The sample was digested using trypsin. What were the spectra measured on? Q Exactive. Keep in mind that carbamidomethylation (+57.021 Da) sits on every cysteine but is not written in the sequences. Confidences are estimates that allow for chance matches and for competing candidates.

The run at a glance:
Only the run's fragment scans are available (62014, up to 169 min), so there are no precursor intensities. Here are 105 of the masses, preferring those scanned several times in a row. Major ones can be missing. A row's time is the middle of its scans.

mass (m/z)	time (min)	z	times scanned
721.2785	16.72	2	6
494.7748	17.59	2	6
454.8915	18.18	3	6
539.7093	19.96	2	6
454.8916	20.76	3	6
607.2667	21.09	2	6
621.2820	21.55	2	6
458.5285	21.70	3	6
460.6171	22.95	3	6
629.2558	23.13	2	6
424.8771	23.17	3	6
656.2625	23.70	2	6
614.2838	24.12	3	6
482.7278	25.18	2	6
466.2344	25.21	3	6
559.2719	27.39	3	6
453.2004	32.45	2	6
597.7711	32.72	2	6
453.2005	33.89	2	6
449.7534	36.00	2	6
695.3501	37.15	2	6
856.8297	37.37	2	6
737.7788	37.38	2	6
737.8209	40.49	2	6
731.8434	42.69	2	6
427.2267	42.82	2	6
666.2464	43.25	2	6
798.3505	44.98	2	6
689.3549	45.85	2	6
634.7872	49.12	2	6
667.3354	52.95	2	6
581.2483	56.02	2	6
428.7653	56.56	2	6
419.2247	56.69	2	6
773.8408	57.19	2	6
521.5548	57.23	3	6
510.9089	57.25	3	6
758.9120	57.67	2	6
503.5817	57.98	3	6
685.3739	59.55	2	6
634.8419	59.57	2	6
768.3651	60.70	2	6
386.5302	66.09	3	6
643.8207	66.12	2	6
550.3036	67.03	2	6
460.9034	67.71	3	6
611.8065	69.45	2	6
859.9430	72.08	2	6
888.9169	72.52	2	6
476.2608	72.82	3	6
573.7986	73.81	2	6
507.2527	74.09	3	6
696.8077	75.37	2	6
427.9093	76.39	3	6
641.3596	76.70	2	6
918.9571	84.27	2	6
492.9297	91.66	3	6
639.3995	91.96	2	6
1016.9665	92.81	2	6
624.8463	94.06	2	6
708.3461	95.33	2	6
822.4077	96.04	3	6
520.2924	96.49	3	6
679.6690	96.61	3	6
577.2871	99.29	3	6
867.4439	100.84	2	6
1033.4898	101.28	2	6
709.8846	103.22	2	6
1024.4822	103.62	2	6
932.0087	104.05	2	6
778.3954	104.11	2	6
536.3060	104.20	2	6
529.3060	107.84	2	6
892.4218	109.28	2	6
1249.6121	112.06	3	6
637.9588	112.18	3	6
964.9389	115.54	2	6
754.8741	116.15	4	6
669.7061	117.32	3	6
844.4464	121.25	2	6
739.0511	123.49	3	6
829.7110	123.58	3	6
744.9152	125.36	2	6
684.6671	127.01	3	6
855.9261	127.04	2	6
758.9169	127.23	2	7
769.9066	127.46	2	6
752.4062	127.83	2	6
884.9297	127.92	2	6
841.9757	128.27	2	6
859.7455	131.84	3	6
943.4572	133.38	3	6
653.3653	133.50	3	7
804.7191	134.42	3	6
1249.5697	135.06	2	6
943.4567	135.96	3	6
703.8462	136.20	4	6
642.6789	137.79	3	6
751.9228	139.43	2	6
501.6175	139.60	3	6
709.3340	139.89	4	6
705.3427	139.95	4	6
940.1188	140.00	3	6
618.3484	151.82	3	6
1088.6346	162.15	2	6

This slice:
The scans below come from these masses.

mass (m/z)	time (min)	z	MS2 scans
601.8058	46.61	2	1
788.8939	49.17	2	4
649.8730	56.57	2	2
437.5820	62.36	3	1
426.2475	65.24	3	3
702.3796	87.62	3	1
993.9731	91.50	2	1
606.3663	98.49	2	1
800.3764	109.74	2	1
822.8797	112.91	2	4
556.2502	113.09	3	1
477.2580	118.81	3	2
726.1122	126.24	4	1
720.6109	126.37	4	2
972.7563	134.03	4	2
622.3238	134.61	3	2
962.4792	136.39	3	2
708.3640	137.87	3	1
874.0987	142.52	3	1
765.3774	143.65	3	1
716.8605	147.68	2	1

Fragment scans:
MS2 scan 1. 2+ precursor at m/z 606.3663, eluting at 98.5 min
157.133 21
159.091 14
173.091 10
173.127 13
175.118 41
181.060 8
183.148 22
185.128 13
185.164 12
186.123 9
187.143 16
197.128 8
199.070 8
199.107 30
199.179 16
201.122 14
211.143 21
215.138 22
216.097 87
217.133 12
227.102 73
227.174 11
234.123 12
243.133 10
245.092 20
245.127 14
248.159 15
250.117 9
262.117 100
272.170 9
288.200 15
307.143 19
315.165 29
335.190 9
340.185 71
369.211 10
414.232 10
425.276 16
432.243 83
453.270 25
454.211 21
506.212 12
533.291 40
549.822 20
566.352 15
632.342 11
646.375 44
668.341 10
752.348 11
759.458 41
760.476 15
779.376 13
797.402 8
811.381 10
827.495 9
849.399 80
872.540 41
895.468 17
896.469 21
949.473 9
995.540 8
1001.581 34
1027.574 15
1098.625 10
Marked peaks:
y2 +TK	248.159
y3 +S	335.190
y4 +P	432.243
y5 +T	533.291
y6 +I	646.375
y7 +L	759.458
y8 +L	872.540
y9 +E	1001.581
y10 2+ +P	549.822
b2 +LP	211.143
b3 +E	340.185
b4 +L	453.270
b5 +L	566.352
y4-H2O	414.232
a2	183.148
a4	425.276
Likeliest peptide: LPELLITPSTK
Certainty: 0.99
Lower-ranked matches: -

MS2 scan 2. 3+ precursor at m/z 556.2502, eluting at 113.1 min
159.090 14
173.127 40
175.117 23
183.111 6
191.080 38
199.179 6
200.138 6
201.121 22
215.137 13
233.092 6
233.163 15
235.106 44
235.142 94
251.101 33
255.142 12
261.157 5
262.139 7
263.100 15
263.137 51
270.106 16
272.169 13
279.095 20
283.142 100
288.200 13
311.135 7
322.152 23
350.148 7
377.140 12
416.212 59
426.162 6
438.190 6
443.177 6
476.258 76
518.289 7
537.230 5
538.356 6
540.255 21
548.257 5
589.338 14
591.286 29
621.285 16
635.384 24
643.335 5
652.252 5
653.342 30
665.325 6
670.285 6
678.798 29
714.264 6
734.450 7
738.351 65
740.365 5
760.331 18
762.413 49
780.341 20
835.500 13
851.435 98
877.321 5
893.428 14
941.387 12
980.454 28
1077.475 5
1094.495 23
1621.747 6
Marked peaks:
y2 +DK	262.139
y4 +PG	416.212
y7 +NVE(na)	780.341
y8 +L	893.428
y9 +S	980.454
y10 +N	1094.495
y11 2+ +F	621.285
y12 2+ +D	678.798
y13 2+ +Y	760.331
b2 +FY	311.135
b3 +D	426.162
y10-NH3	1077.475
y12-NH3 2+	670.285
a2	283.142
internal-PGD	270.106
internal-DFN	377.140
Likeliest peptide: FYDFNSLNVEPGDK plus a sodium ion in place of a proton (+21.982 Da), site not determined
Certainty: 0.90
Lower-ranked matches: -

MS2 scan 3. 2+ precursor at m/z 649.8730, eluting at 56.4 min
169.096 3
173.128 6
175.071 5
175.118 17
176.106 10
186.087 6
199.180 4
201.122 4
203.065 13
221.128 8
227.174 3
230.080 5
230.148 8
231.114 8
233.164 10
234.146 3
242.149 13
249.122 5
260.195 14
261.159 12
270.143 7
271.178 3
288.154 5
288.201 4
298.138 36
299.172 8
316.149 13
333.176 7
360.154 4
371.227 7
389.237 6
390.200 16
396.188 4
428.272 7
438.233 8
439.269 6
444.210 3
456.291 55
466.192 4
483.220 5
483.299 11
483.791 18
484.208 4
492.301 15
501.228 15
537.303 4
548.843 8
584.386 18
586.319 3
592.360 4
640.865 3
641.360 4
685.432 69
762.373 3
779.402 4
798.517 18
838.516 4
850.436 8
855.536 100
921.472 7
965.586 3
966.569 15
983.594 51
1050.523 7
Marked peaks:
y1 +R	175.118
y2 +I	288.201
y4 +PA	456.291
y5 +K	584.386
y6 +T	685.432
y7 +I	798.517
y8 +G	855.536
y8 2+	428.272
y9 +Q	983.594
y9 2+	492.301
y10 2+ +I	548.843
y11 2+ +S	592.360
b2 +DS	203.065
b3 +I	316.149
b4 +Q	444.210
b5 +G	501.228
y2-NH3	271.178
y4-NH3	439.269
y8-NH3	838.516
y9-H2O	965.586
y9-NH3	966.569
y9-H2O 2+	483.299
y9-NH3 2+	483.791
b3-H2O	298.138
b5-H2O	483.220
a2	175.071
a3	288.154
precursor-H2O 2+	640.865
precursor-NH3 2+	641.360
internal-PA	169.096
internal-SI-CO	173.128
internal-QG	186.087
internal-SI	201.122
internal-TK	230.148
internal-IQ	242.149
internal-IQG	299.172
Likeliest peptide: DSIQGITKPAIR
Certainty: 0.99
Lower-ranked matches: -

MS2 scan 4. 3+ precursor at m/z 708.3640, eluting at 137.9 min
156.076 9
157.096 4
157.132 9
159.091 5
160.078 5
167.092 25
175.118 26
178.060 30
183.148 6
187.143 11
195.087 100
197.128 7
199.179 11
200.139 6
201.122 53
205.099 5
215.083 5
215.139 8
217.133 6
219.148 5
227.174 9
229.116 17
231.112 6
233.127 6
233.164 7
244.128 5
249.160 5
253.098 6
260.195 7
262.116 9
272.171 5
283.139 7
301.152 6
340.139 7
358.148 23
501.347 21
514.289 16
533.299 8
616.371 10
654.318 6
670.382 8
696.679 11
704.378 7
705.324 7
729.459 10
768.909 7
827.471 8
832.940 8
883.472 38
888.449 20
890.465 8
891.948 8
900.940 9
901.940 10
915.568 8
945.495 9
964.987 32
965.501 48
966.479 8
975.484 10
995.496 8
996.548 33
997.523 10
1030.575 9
Marked peaks:
y4	501.347
y5 +D	616.371
y6 +L	729.459
y8 +SV	915.568
y9 +D	1030.575
y15 2+	832.940
y16 2+ +T	883.472
y17 2+ +Y	964.987
b2 +GH	195.087
b3 +Y	358.148
b3-H2O	340.139
b17-H2O 2+	901.940
a2	167.092
Likeliest peptide: GHYTEGAELIDSVLDVVRK with a sodium ion in place of a proton (+21.982 Da) (unlocalised)
Certainty: 0.40
Lower-ranked matches: none of these (prob. 0.60)

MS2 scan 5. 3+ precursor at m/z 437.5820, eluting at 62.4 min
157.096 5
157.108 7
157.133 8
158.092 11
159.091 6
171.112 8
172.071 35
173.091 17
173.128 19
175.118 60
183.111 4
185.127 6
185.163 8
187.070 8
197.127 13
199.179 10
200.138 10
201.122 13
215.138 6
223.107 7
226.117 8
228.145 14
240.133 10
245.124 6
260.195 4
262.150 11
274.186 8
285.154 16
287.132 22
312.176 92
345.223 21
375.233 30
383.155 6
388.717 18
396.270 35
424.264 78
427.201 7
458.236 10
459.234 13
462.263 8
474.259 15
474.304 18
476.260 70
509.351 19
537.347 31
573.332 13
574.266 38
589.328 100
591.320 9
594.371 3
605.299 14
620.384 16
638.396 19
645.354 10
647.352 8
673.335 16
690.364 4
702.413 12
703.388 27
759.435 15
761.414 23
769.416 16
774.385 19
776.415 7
Marked peaks:
y1 +R	175.118
y2 +H	312.176
y3 +D	427.201
y4 +F	574.266
y5 +V	673.335
y6 +T	774.385
b2 +RA	228.145
b4 +PV	424.264
b5 +I	537.347
b6 +T	638.396
y1-H2O	157.108
y1-NH3	158.092
b6-H2O	620.384
a4	396.270
a5	509.351
Likeliest peptide: RAPVITVFDHR
Certainty: 0.99
Lower-ranked matches: -

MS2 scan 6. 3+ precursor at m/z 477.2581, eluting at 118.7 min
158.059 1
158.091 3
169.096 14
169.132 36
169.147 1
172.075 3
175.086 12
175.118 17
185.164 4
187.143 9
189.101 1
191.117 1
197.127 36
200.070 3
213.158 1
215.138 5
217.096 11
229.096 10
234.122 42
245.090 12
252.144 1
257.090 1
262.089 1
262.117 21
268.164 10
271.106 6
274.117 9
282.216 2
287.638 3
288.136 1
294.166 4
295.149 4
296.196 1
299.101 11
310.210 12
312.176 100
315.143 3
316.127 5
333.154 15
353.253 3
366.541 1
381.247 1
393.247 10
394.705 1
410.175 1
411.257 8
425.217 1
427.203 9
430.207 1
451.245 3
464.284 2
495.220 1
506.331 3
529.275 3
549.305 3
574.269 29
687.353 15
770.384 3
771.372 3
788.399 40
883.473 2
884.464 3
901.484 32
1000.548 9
Marked peaks: no ion series assigned
Likeliest peptide: unidentified

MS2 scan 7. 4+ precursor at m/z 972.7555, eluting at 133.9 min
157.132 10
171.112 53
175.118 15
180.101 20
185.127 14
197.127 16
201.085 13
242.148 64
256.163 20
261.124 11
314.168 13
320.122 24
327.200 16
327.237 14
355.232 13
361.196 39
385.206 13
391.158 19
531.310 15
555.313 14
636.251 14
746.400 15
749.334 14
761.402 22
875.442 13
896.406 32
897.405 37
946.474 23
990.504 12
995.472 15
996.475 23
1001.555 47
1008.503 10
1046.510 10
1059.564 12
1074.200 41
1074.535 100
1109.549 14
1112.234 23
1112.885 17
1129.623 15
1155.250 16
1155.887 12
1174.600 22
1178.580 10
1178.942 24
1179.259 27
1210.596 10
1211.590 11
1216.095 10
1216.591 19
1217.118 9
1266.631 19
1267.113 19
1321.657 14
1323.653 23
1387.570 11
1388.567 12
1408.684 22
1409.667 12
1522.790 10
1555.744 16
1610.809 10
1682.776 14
Marked peaks:
y1 +R	175.118
y9	1001.555
y10 +Q	1129.623
y14 2+	761.402
y23 2+	1216.095
y24 2+ +T	1266.631
y30 2+	1610.809
y30 3+	1074.200
y33 3+ +AEL	1178.580
b2 +VA	171.112
b3 +A	242.148
b4 +L	355.232
b6 +AE	555.313
a4	327.237
internal-AAL	256.163
internal-LAE	314.168
internal-AALA	327.200
internal-ALAE	385.206
y30 3+ iso1	1074.535
y23 2+ iso1	1216.591
Likeliest peptide: VAALAELPTTYILTHDSIGVGEDGPTHQPVE(me)TVSSLR
Certainty: 0.40
Lower-ranked matches: none of these (prob. 0.60)

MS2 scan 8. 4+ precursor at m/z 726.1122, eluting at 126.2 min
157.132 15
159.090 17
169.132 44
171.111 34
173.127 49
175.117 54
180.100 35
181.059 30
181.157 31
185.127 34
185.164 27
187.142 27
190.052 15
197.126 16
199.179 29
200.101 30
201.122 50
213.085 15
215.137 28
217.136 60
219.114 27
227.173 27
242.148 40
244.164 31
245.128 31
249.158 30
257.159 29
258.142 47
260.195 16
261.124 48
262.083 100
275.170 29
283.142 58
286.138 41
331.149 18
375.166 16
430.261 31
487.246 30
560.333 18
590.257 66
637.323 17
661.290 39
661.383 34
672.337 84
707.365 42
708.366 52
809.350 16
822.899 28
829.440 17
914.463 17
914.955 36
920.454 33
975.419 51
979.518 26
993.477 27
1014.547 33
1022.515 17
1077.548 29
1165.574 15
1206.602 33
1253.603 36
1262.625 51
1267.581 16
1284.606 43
Marked peaks:
y2 +QK	275.170
y5 +TAI	560.333
y6 +T	661.383
y9 +GNF	979.518
y12 +PAD(na)	1284.606
y17 2+	914.463
b6	590.257
b7 +A	661.290
b10 +QAD	975.419
y2-H2O	257.159
y2-NH3	258.142
y12-NH3	1267.581
Likeliest peptide: NMISGSAQADVALLM(ox)VPADGNFTTAIQK, carrying a sodium ion in place of a proton (+21.982 Da) at an undetermined site
Certainty: 0.35
Lower-ranked matches: NM(ox)ISGSAQADVALLMVPADGNFTTAIQK and a sodium ion in place of a proton (+21.982 Da), position not fixed by the fragments (prob. 0.05); none of these (prob. 0.60)
Positional isomers that this scan does not fully resolve.

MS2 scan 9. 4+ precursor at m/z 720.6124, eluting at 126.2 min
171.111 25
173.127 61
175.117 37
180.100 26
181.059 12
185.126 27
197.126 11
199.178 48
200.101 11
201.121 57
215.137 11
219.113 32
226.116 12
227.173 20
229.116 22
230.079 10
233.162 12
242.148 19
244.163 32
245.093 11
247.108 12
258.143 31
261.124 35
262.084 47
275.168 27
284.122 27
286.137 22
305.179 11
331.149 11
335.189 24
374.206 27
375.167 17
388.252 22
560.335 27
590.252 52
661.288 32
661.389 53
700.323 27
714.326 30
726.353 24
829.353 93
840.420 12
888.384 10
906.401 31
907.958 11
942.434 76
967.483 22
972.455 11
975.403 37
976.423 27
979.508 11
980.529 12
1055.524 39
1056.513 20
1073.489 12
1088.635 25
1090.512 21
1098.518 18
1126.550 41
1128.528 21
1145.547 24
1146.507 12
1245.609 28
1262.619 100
Marked peaks:
y2 +QK	275.168
y3 +I	388.252
y5 +TA	560.335
y6 +T	661.389
y9 +GNF	979.508
y12 +PAD	1262.619
b6	590.252
b7 +A	661.288
b10 +QAD	975.403
y2-NH3	258.143
y12-NH3	1245.609
internal-PAD	284.122
internal-ADV	286.137
internal-LLM(ox)	374.206
Likeliest peptide: NMISGSAQADVALLM(ox)VPADGNFTTAIQK
Certainty: 0.65
Lower-ranked matches: NM(ox)ISGSAQADVALLMVPADGNFTTAIQK (prob. 0.25)
Positional isomers that this scan does not fully resolve.

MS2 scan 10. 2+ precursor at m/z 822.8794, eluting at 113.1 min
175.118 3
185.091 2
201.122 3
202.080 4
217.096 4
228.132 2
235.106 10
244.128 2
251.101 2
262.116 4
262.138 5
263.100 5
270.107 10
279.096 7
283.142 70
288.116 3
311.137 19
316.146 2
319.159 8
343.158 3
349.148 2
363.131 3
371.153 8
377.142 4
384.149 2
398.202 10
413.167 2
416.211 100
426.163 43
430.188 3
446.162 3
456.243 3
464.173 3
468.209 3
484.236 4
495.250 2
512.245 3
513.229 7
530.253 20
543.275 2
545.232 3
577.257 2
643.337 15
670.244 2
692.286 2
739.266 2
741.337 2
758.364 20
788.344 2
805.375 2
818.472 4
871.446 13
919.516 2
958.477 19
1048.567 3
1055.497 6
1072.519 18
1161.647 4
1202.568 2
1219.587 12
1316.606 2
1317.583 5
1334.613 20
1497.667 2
Against scan 2, the neutral mass is about 21.98 Da lighter. Recurring here: scan 2's b2, b3, y2 and y4. Moved by the same mass: that scan's y7 to 758.364, y8 to 871.446, y9 to 958.477, y10 to 1072.519.
Marked peaks:
y2 +DK	262.138
y3 +G	319.159
y4 +P	416.211
y7 +NVE	758.364
y8 +L	871.446
y9 +S	958.477
y10 +N	1072.519
y11 +F	1219.587
y12 +D	1334.613
y13 +Y	1497.667
b2 +FY	311.137
b3 +D	426.163
y2-H2O	244.128
y4-H2O	398.202
y7-NH3	741.337
y10-NH3	1055.497
y11-NH3	1202.568
y12-H2O	1316.606
y12-NH3	1317.583
b5-NH3	670.244
a2	283.142
internal-SL	201.122
internal-NS	202.080
internal-LN	228.132
internal-DF-CO	235.106
internal-YD-CO	251.101
internal-FN	262.116
internal-DF	263.100
internal-PGD	270.107
internal-YD	279.096
internal-NVE	343.158
internal-FNS	349.148
internal-DFN	377.142
internal-LNVE	456.243
internal-DFNS	464.173
Likeliest peptide: FYDFNSLNVEPGDK
Certainty: 0.99
Lower-ranked matches: -

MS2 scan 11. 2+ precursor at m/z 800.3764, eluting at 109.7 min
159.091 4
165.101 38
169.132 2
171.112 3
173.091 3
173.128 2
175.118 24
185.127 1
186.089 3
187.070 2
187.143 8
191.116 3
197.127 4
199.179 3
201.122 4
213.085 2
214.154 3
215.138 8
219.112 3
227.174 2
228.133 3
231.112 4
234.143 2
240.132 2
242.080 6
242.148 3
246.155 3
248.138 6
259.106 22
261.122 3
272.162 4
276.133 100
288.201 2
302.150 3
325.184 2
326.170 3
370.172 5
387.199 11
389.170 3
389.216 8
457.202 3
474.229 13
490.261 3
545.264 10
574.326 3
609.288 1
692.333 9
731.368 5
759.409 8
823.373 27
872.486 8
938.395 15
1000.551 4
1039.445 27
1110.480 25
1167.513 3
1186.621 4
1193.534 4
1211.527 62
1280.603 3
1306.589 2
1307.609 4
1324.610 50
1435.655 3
Marked peaks:
y1 +R	175.118
y2 +A	246.155
y4 +N(deam)P(ox)	474.229
y5 +A	545.264
y6 +F	692.333
y7 +M	823.373
y8 +D	938.395
y9 +T	1039.445
y10 +A	1110.480
y11 +T	1211.527
y12 +L	1324.610
b2 +FQ	276.133
b3 +L	389.216
b4 +T	490.261
y4-NH3	457.202
y12-H2O	1306.589
y13-NH3	1435.655
b2-NH3	259.106
a2	248.138
internal-TA	173.091
internal-AN(deam)	187.070
internal-LT-CO	187.143
internal-FA-CO	191.116
internal-LT-H2O	197.127
internal-QL-CO	214.154
internal-LT	215.138
internal-FA	219.112
internal-QL	242.148
Likeliest peptide: FQLTATDMFAN(deam)P(ox)AR
Certainty: 0.99
Lower-ranked matches: -

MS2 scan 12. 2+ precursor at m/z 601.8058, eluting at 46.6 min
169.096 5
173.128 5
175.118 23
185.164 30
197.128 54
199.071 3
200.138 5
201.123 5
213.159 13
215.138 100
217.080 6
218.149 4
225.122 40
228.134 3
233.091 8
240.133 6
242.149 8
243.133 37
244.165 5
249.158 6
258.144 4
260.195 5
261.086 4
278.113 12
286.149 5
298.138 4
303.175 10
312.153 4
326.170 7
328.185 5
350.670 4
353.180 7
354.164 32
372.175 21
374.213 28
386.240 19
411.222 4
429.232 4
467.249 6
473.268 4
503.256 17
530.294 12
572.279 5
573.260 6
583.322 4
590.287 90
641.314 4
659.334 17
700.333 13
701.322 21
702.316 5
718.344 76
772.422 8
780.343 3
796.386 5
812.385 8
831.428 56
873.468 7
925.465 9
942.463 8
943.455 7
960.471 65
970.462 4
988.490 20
Marked peaks:
y1 +R	175.118
y2 +Q	303.175
y3 +A	374.213
y4 +E	503.256
y5 +S	590.287
y6 +Q	718.344
y7 +L	831.428
y8 +E	960.471
b2 +EI	243.133
b3 +E	372.175
y2-NH3	286.149
y5-H2O	572.279
y5-NH3	573.260
y6-H2O	700.333
y6-NH3	701.322
y6-H2O 2+	350.670
y8-H2O	942.463
b2-H2O	225.122
b3-H2O	354.164
b4-H2O	467.249
a2	215.138
internal-SE-H2O	199.071
internal-SE	217.080
internal-LQ	242.149
Likeliest peptide: EIELQSEAQR
Certainty: 0.99
Lower-ranked matches: -

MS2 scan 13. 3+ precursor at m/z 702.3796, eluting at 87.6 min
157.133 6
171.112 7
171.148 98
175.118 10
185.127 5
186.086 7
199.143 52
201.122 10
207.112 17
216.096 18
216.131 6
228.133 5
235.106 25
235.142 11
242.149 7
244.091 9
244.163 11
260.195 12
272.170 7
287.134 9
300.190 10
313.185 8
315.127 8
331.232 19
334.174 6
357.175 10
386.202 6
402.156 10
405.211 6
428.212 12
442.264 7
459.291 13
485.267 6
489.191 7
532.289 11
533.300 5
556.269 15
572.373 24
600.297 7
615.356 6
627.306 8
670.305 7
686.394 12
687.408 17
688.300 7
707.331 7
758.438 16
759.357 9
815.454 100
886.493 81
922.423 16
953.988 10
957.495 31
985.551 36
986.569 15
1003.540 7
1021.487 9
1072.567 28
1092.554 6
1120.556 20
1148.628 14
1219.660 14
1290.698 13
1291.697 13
Marked peaks:
y2 +LK	260.195
y3 +A	331.232
y4 +Q	459.291
y5 +L	572.373
y6 +D	687.408
y7 +A	758.438
y8 +G	815.454
y9 +A	886.493
y10 +V	985.551
y11 +Y	1148.628
y12 +A	1219.660
y13 +A	1290.698
y19 2+	953.988
b2 +VV	199.143
b3 +T	300.190
b5 +NA	485.267
b6 +D	600.297
b10	957.495
b11 +Y	1120.556
y4-NH3	442.264
b7-NH3	670.305
a2	171.148
internal-AL-CO	157.133
internal-VA	171.112
internal-AL	185.127
internal-NA	186.086
internal-VT	201.122
internal-AY-CO	207.112
internal-TN	216.096
internal-SK	216.131
internal-VAG	228.133
internal-AY	235.106
internal-LQ	242.149
internal-GAD	244.091
internal-TNA	287.134
internal-LQA	313.185
internal-AGAD	315.127
internal-AYV	334.174
internal-DLQ	357.175
internal-VTNA	386.202
internal-TNAD	402.156
internal-AAYV	405.211
internal-ADLQ	428.212
y13 iso1	1291.697
Likeliest peptide: VVTNADSKAAYVAGADLQALK
Certainty: 0.99
Lower-ranked matches: -

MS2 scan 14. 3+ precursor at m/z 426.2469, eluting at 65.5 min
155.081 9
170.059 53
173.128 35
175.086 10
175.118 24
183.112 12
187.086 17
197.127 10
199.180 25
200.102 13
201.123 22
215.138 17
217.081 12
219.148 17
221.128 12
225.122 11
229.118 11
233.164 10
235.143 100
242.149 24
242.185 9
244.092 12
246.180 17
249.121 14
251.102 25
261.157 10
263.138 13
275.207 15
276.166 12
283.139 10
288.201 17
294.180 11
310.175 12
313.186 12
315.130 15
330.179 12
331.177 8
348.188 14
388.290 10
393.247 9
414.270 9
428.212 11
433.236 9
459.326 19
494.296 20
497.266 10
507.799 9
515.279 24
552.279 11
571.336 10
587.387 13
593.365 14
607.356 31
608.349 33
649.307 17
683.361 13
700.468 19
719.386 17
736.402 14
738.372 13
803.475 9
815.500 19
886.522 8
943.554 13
Marked peaks:
y2 +KK	275.207
y3 +L	388.290
y4 +A	459.326
y5 +Q	587.387
y6 +L	700.468
y7 +D	815.500
y9 +GA	943.554
y10 2+ +A	507.799
b2 +YV	263.138
a2	235.143
internal-AGA	200.102
internal-GAD	244.092
internal-LQA	313.186
internal-AGAD	315.130
internal-ADLQ	428.212
Likeliest peptide: YVAGADLQALKK
Certainty: 0.99
Lower-ranked matches: -

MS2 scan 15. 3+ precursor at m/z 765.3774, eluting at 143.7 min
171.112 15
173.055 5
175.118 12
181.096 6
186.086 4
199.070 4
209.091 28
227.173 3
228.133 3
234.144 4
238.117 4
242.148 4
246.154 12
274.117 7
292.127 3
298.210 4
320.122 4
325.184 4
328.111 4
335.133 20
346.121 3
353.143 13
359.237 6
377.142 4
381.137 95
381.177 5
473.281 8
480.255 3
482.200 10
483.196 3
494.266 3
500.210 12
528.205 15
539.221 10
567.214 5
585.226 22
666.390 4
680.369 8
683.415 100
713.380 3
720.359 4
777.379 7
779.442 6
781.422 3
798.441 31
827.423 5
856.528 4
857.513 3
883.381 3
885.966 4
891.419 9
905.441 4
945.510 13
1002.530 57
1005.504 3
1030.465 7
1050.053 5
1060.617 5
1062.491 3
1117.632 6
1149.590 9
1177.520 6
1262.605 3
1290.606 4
Marked peaks:
y2 +SK	234.144
y3 +M(ox)	381.177
y4 +I	494.266
y6 +PE	720.359
y7 +G	777.379
y8 +N	891.419
y19 2+	1062.491
b2 +AV	171.112
b3 +A	242.148
b9	883.381
b10 +F	1030.465
b11 +F	1177.520
b12 +L	1290.606
y7-CH4SO	713.380
y8-CH4SO	827.423
a12	1262.605
Likeliest peptide: AVANETGAFFFLINGPEIM(ox)SK with a sodium ion in place of a proton (+21.982 Da); the site is not settled
Certainty: 0.40
Lower-ranked matches: none of these (prob. 0.60)

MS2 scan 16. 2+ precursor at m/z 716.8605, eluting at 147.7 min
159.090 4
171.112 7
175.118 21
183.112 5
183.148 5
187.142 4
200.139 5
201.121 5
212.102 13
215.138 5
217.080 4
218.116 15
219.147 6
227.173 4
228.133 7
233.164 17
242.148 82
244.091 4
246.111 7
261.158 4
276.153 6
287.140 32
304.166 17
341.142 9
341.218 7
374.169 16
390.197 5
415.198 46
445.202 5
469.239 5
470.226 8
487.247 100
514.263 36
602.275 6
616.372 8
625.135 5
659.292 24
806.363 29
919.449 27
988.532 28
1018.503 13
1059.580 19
Marked peaks:
y2 +EK	276.153
y3 +N	390.197
y4 +P	487.247
y5 +D	602.275
y6 +G	659.292
y7 +F	806.363
y8 +L	919.449
y9 +V	1018.503
b2 +(ac)-ML	287.140
b3 +Q	415.198
b4 +V	514.263
y4-H2O	469.239
y4-NH3	470.226
internal-QV-CO	200.139
internal-PN	212.102
internal-QV	228.133
internal-LF-CO	233.164
internal-LQ	242.148
internal-NE	244.091
internal-LF	261.158
internal-PNE	341.142
internal-LQV	341.218
Likeliest peptide: (ac)-MLQVLFGDPNEK
Certainty: 0.99
Lower-ranked matches: -

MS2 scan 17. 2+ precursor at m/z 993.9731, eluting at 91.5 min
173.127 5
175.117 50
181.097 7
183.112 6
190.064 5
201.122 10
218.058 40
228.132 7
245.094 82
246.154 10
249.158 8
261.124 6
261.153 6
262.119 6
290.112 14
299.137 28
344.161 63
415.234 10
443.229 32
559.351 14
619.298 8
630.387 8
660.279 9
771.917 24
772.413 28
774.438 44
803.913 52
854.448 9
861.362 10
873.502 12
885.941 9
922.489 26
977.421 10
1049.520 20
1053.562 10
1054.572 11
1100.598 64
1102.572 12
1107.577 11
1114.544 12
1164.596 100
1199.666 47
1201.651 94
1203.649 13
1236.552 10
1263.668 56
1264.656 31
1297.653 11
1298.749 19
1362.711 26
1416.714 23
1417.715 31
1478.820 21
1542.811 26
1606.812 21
Marked peaks:
y1 +R	175.117
y2 +A	246.154
y5 +SLI	559.351
y6 +A	630.387
y8 +GS	774.438
y9 +V	873.502
y11 +SM(ox)	1107.577
y12 +G	1164.596
y13 +V	1263.668
y16 +PM(ox)V	1606.812
y16 2+	803.913
b2 +GC	218.058
y12-CH4SO	1100.598
y13-CH4SO	1199.666
y16-CH4SO	1542.811
y16-CH4SO 2+	771.917
b6-CH4SO	660.279
a2	190.064
internal-PM(ox)V	344.161
internal-PM(ox)VV	443.229
y16-CH4SO 2+ iso1	772.413
Likeliest peptide: GCYPM(ox)VVGSM(ox)VGSASLIAR
Certainty: 0.99
Lower-ranked matches: -

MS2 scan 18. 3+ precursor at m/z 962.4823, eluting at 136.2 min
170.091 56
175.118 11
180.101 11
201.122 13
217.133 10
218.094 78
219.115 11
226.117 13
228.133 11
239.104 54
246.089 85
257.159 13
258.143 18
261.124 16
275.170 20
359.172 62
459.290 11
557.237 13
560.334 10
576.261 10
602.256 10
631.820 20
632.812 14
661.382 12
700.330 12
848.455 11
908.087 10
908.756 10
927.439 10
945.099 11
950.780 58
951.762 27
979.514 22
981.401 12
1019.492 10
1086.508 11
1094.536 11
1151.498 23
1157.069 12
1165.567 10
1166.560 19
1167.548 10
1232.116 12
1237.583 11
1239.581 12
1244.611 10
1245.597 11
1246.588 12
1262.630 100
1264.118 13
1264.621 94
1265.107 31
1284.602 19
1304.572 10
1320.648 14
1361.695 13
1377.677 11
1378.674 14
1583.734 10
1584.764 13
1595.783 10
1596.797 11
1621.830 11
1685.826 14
Marked peaks:
y2 +QK	275.170
y4 +AI	459.290
y5 +T	560.334
y6 +T	661.382
y9 +GNF	979.514
y10 +D	1094.536
y11 +A	1165.567
y12 +P	1262.630
y12 2+	631.820
y13 +V	1361.695
y25 2+	1264.118
y26 2+ +I	1320.648
b2 +NM	246.089
b3 +I	359.172
y2-H2O	257.159
y2-NH3	258.143
y12-H2O	1244.611
y12-NH3	1245.597
y27-NH3 2+	1377.677
a2	218.094
internal-IS	201.122
internal-PADGNF	602.256
Likeliest peptide: NMISGSAQADVALLMVPADGNFTTAIQK with a sodium ion in place of a proton (+21.982 Da) (unlocalised)
Certainty: 0.40
Lower-ranked matches: none of these (prob. 0.60)

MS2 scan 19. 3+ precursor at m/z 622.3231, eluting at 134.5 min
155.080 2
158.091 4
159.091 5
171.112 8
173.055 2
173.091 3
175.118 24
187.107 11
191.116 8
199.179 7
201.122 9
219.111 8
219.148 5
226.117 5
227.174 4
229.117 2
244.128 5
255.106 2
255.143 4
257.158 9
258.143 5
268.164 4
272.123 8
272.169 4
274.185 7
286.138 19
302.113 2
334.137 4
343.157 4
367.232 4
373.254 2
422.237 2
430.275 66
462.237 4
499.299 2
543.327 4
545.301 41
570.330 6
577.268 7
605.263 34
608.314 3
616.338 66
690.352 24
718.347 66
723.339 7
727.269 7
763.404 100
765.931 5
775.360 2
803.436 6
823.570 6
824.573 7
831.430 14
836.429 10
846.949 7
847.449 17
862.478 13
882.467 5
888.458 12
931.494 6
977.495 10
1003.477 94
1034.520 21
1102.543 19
Marked peaks: no ion series assigned
Likeliest peptide: unknown

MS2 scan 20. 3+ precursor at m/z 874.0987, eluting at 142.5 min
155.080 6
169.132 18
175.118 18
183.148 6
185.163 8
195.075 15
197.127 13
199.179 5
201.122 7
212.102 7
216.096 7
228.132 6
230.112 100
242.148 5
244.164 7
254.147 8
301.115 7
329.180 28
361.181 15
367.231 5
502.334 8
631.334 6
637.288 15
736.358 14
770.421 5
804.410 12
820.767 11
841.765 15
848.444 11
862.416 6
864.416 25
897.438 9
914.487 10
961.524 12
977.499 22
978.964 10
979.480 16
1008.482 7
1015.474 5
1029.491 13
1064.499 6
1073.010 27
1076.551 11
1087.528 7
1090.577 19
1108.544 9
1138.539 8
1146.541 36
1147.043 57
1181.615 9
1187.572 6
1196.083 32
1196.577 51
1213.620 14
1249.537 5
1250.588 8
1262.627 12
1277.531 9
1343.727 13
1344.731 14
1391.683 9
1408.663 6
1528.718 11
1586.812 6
Marked peaks:
y1 +R	175.118
y3 +GE	361.181
y5 +FE	637.288
y6 +V	736.358
y7 +Q	864.416
y8 +I	977.499
y9 +L	1090.577
y12 +PGV	1343.727
y16 2+	897.438
y17 2+ +Y	978.964
y18 2+ +T	1029.491
y19 2+ +S	1073.010
y20 2+ +F	1146.541
y21 2+ +V	1196.083
b2 +TQ	230.112
b3 +V	329.180
b11	1277.531
y19-NH3 2+	1064.499
y21-NH3 2+	1187.572
b2-H2O	212.102
a11	1249.537
internal-PG	155.080
internal-QV	228.132
internal-IQ	242.148
internal-PGV	254.147
internal-PGVL	367.231
y20 2+ iso1	1147.043
y21 2+ iso1	1196.577
y12 iso1	1344.731
Likeliest peptide: TQVFSTYADNQPGVLIQVFEGER with a sodium ion in place of a proton (+21.982 Da); the site is not settled
Certainty: 0.90
Lower-ranked matches: -

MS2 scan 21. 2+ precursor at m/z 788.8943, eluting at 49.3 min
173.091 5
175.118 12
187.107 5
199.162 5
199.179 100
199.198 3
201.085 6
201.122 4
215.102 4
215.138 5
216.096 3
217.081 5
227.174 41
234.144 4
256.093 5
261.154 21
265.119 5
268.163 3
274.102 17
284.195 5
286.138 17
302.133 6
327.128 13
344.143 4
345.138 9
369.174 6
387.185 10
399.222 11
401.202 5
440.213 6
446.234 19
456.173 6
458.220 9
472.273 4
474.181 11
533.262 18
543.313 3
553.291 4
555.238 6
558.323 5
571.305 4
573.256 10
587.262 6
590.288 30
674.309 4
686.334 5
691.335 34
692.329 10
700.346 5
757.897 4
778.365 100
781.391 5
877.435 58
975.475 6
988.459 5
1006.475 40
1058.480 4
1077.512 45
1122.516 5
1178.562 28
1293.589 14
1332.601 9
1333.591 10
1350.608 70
Marked peaks:
y2 +NK	261.154
y4 +GQ	446.234
y5 +S	533.262
y6 +G	590.288
y7 +T	691.335
y8 +S	778.365
y9 +V	877.435
y10 +E	1006.475
y11 +A	1077.512
y12 +T	1178.562
y13 +D	1293.589
y14 +G	1350.608
b2 +LL	227.174
b3 +G	284.195
b4 +D	399.222
b6 +TA	571.305
b7 +E	700.346
y6-NH3	573.256
y7-NH3	674.309
y10-H2O	988.459
y14-H2O	1332.601
y14-NH3	1333.591
b6-H2O	553.291
a2	199.179
a6	543.313
internal-TA	173.091
internal-VS	187.107
internal-AE	201.085
internal-DT	217.081
internal-GDT-H2O	256.093
internal-GDT	274.102
internal-LGD	286.138
internal-TAE	302.133
internal-GDTA	345.138
internal-LGDT	387.185
internal-TAEV	401.202
Likeliest peptide: LLGDTAEVSTGSGQNK
Certainty: 0.99
Lower-ranked matches: -

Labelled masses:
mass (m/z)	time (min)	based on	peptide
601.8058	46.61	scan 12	EIELQSEAQR
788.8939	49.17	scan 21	LLGDTAEVSTGSGQNK
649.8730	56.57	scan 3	DSIQGITKPAIR
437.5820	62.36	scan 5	RAPVITVFDHR
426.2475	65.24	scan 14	YVAGADLQALKK
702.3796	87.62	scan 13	VVTNADSKAAYVAGADLQALK
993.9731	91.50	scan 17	GCYPM(ox)VVGSM(ox)VGSASLIAR
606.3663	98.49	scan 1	LPELLITPSTK
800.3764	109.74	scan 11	FQLTATDMFAN(deam)P(ox)AR
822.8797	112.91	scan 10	FYDFNSLNVEPGDK
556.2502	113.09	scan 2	FYDFNSLNVEPGDK and a sodium ion in place of a proton (+21.982 Da), position not fixed by the fragments
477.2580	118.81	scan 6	unknown
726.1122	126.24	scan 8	NMISGSAQADVALLM(ox)VPADGNFTTAIQK plus a sodium ion in place of a proton (+21.982 Da), site not determined (only a guess)
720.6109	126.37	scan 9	NMISGSAQADVALLM(ox)VPADGNFTTAIQK (site uncertain)
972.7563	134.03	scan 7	VAALAELPTTYILTHDSIGVGEDGPTHQPVE(me)TVSSLR (only a guess)
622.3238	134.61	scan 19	unknown
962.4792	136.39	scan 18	NMISGSAQADVALLMVPADGNFTTAIQK with a sodium ion in place of a proton (+21.982 Da) (unlocalised) (only a guess)
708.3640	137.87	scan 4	GHYTEGAELIDSVLDVVRK, carrying a sodium ion in place of a proton (+21.982 Da) at an undetermined site (only a guess)
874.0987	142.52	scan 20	TQVFSTYADNQPGVLIQVFEGER with a sodium ion in place of a proton (+21.982 Da) (unlocalised)
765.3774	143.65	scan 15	AVANETGAFFFLINGPEIM(ox)SK plus a sodium ion in place of a proton (+21.982 Da), site not determined (only a guess)
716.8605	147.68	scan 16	(ac)-MLQVLFGDPNEK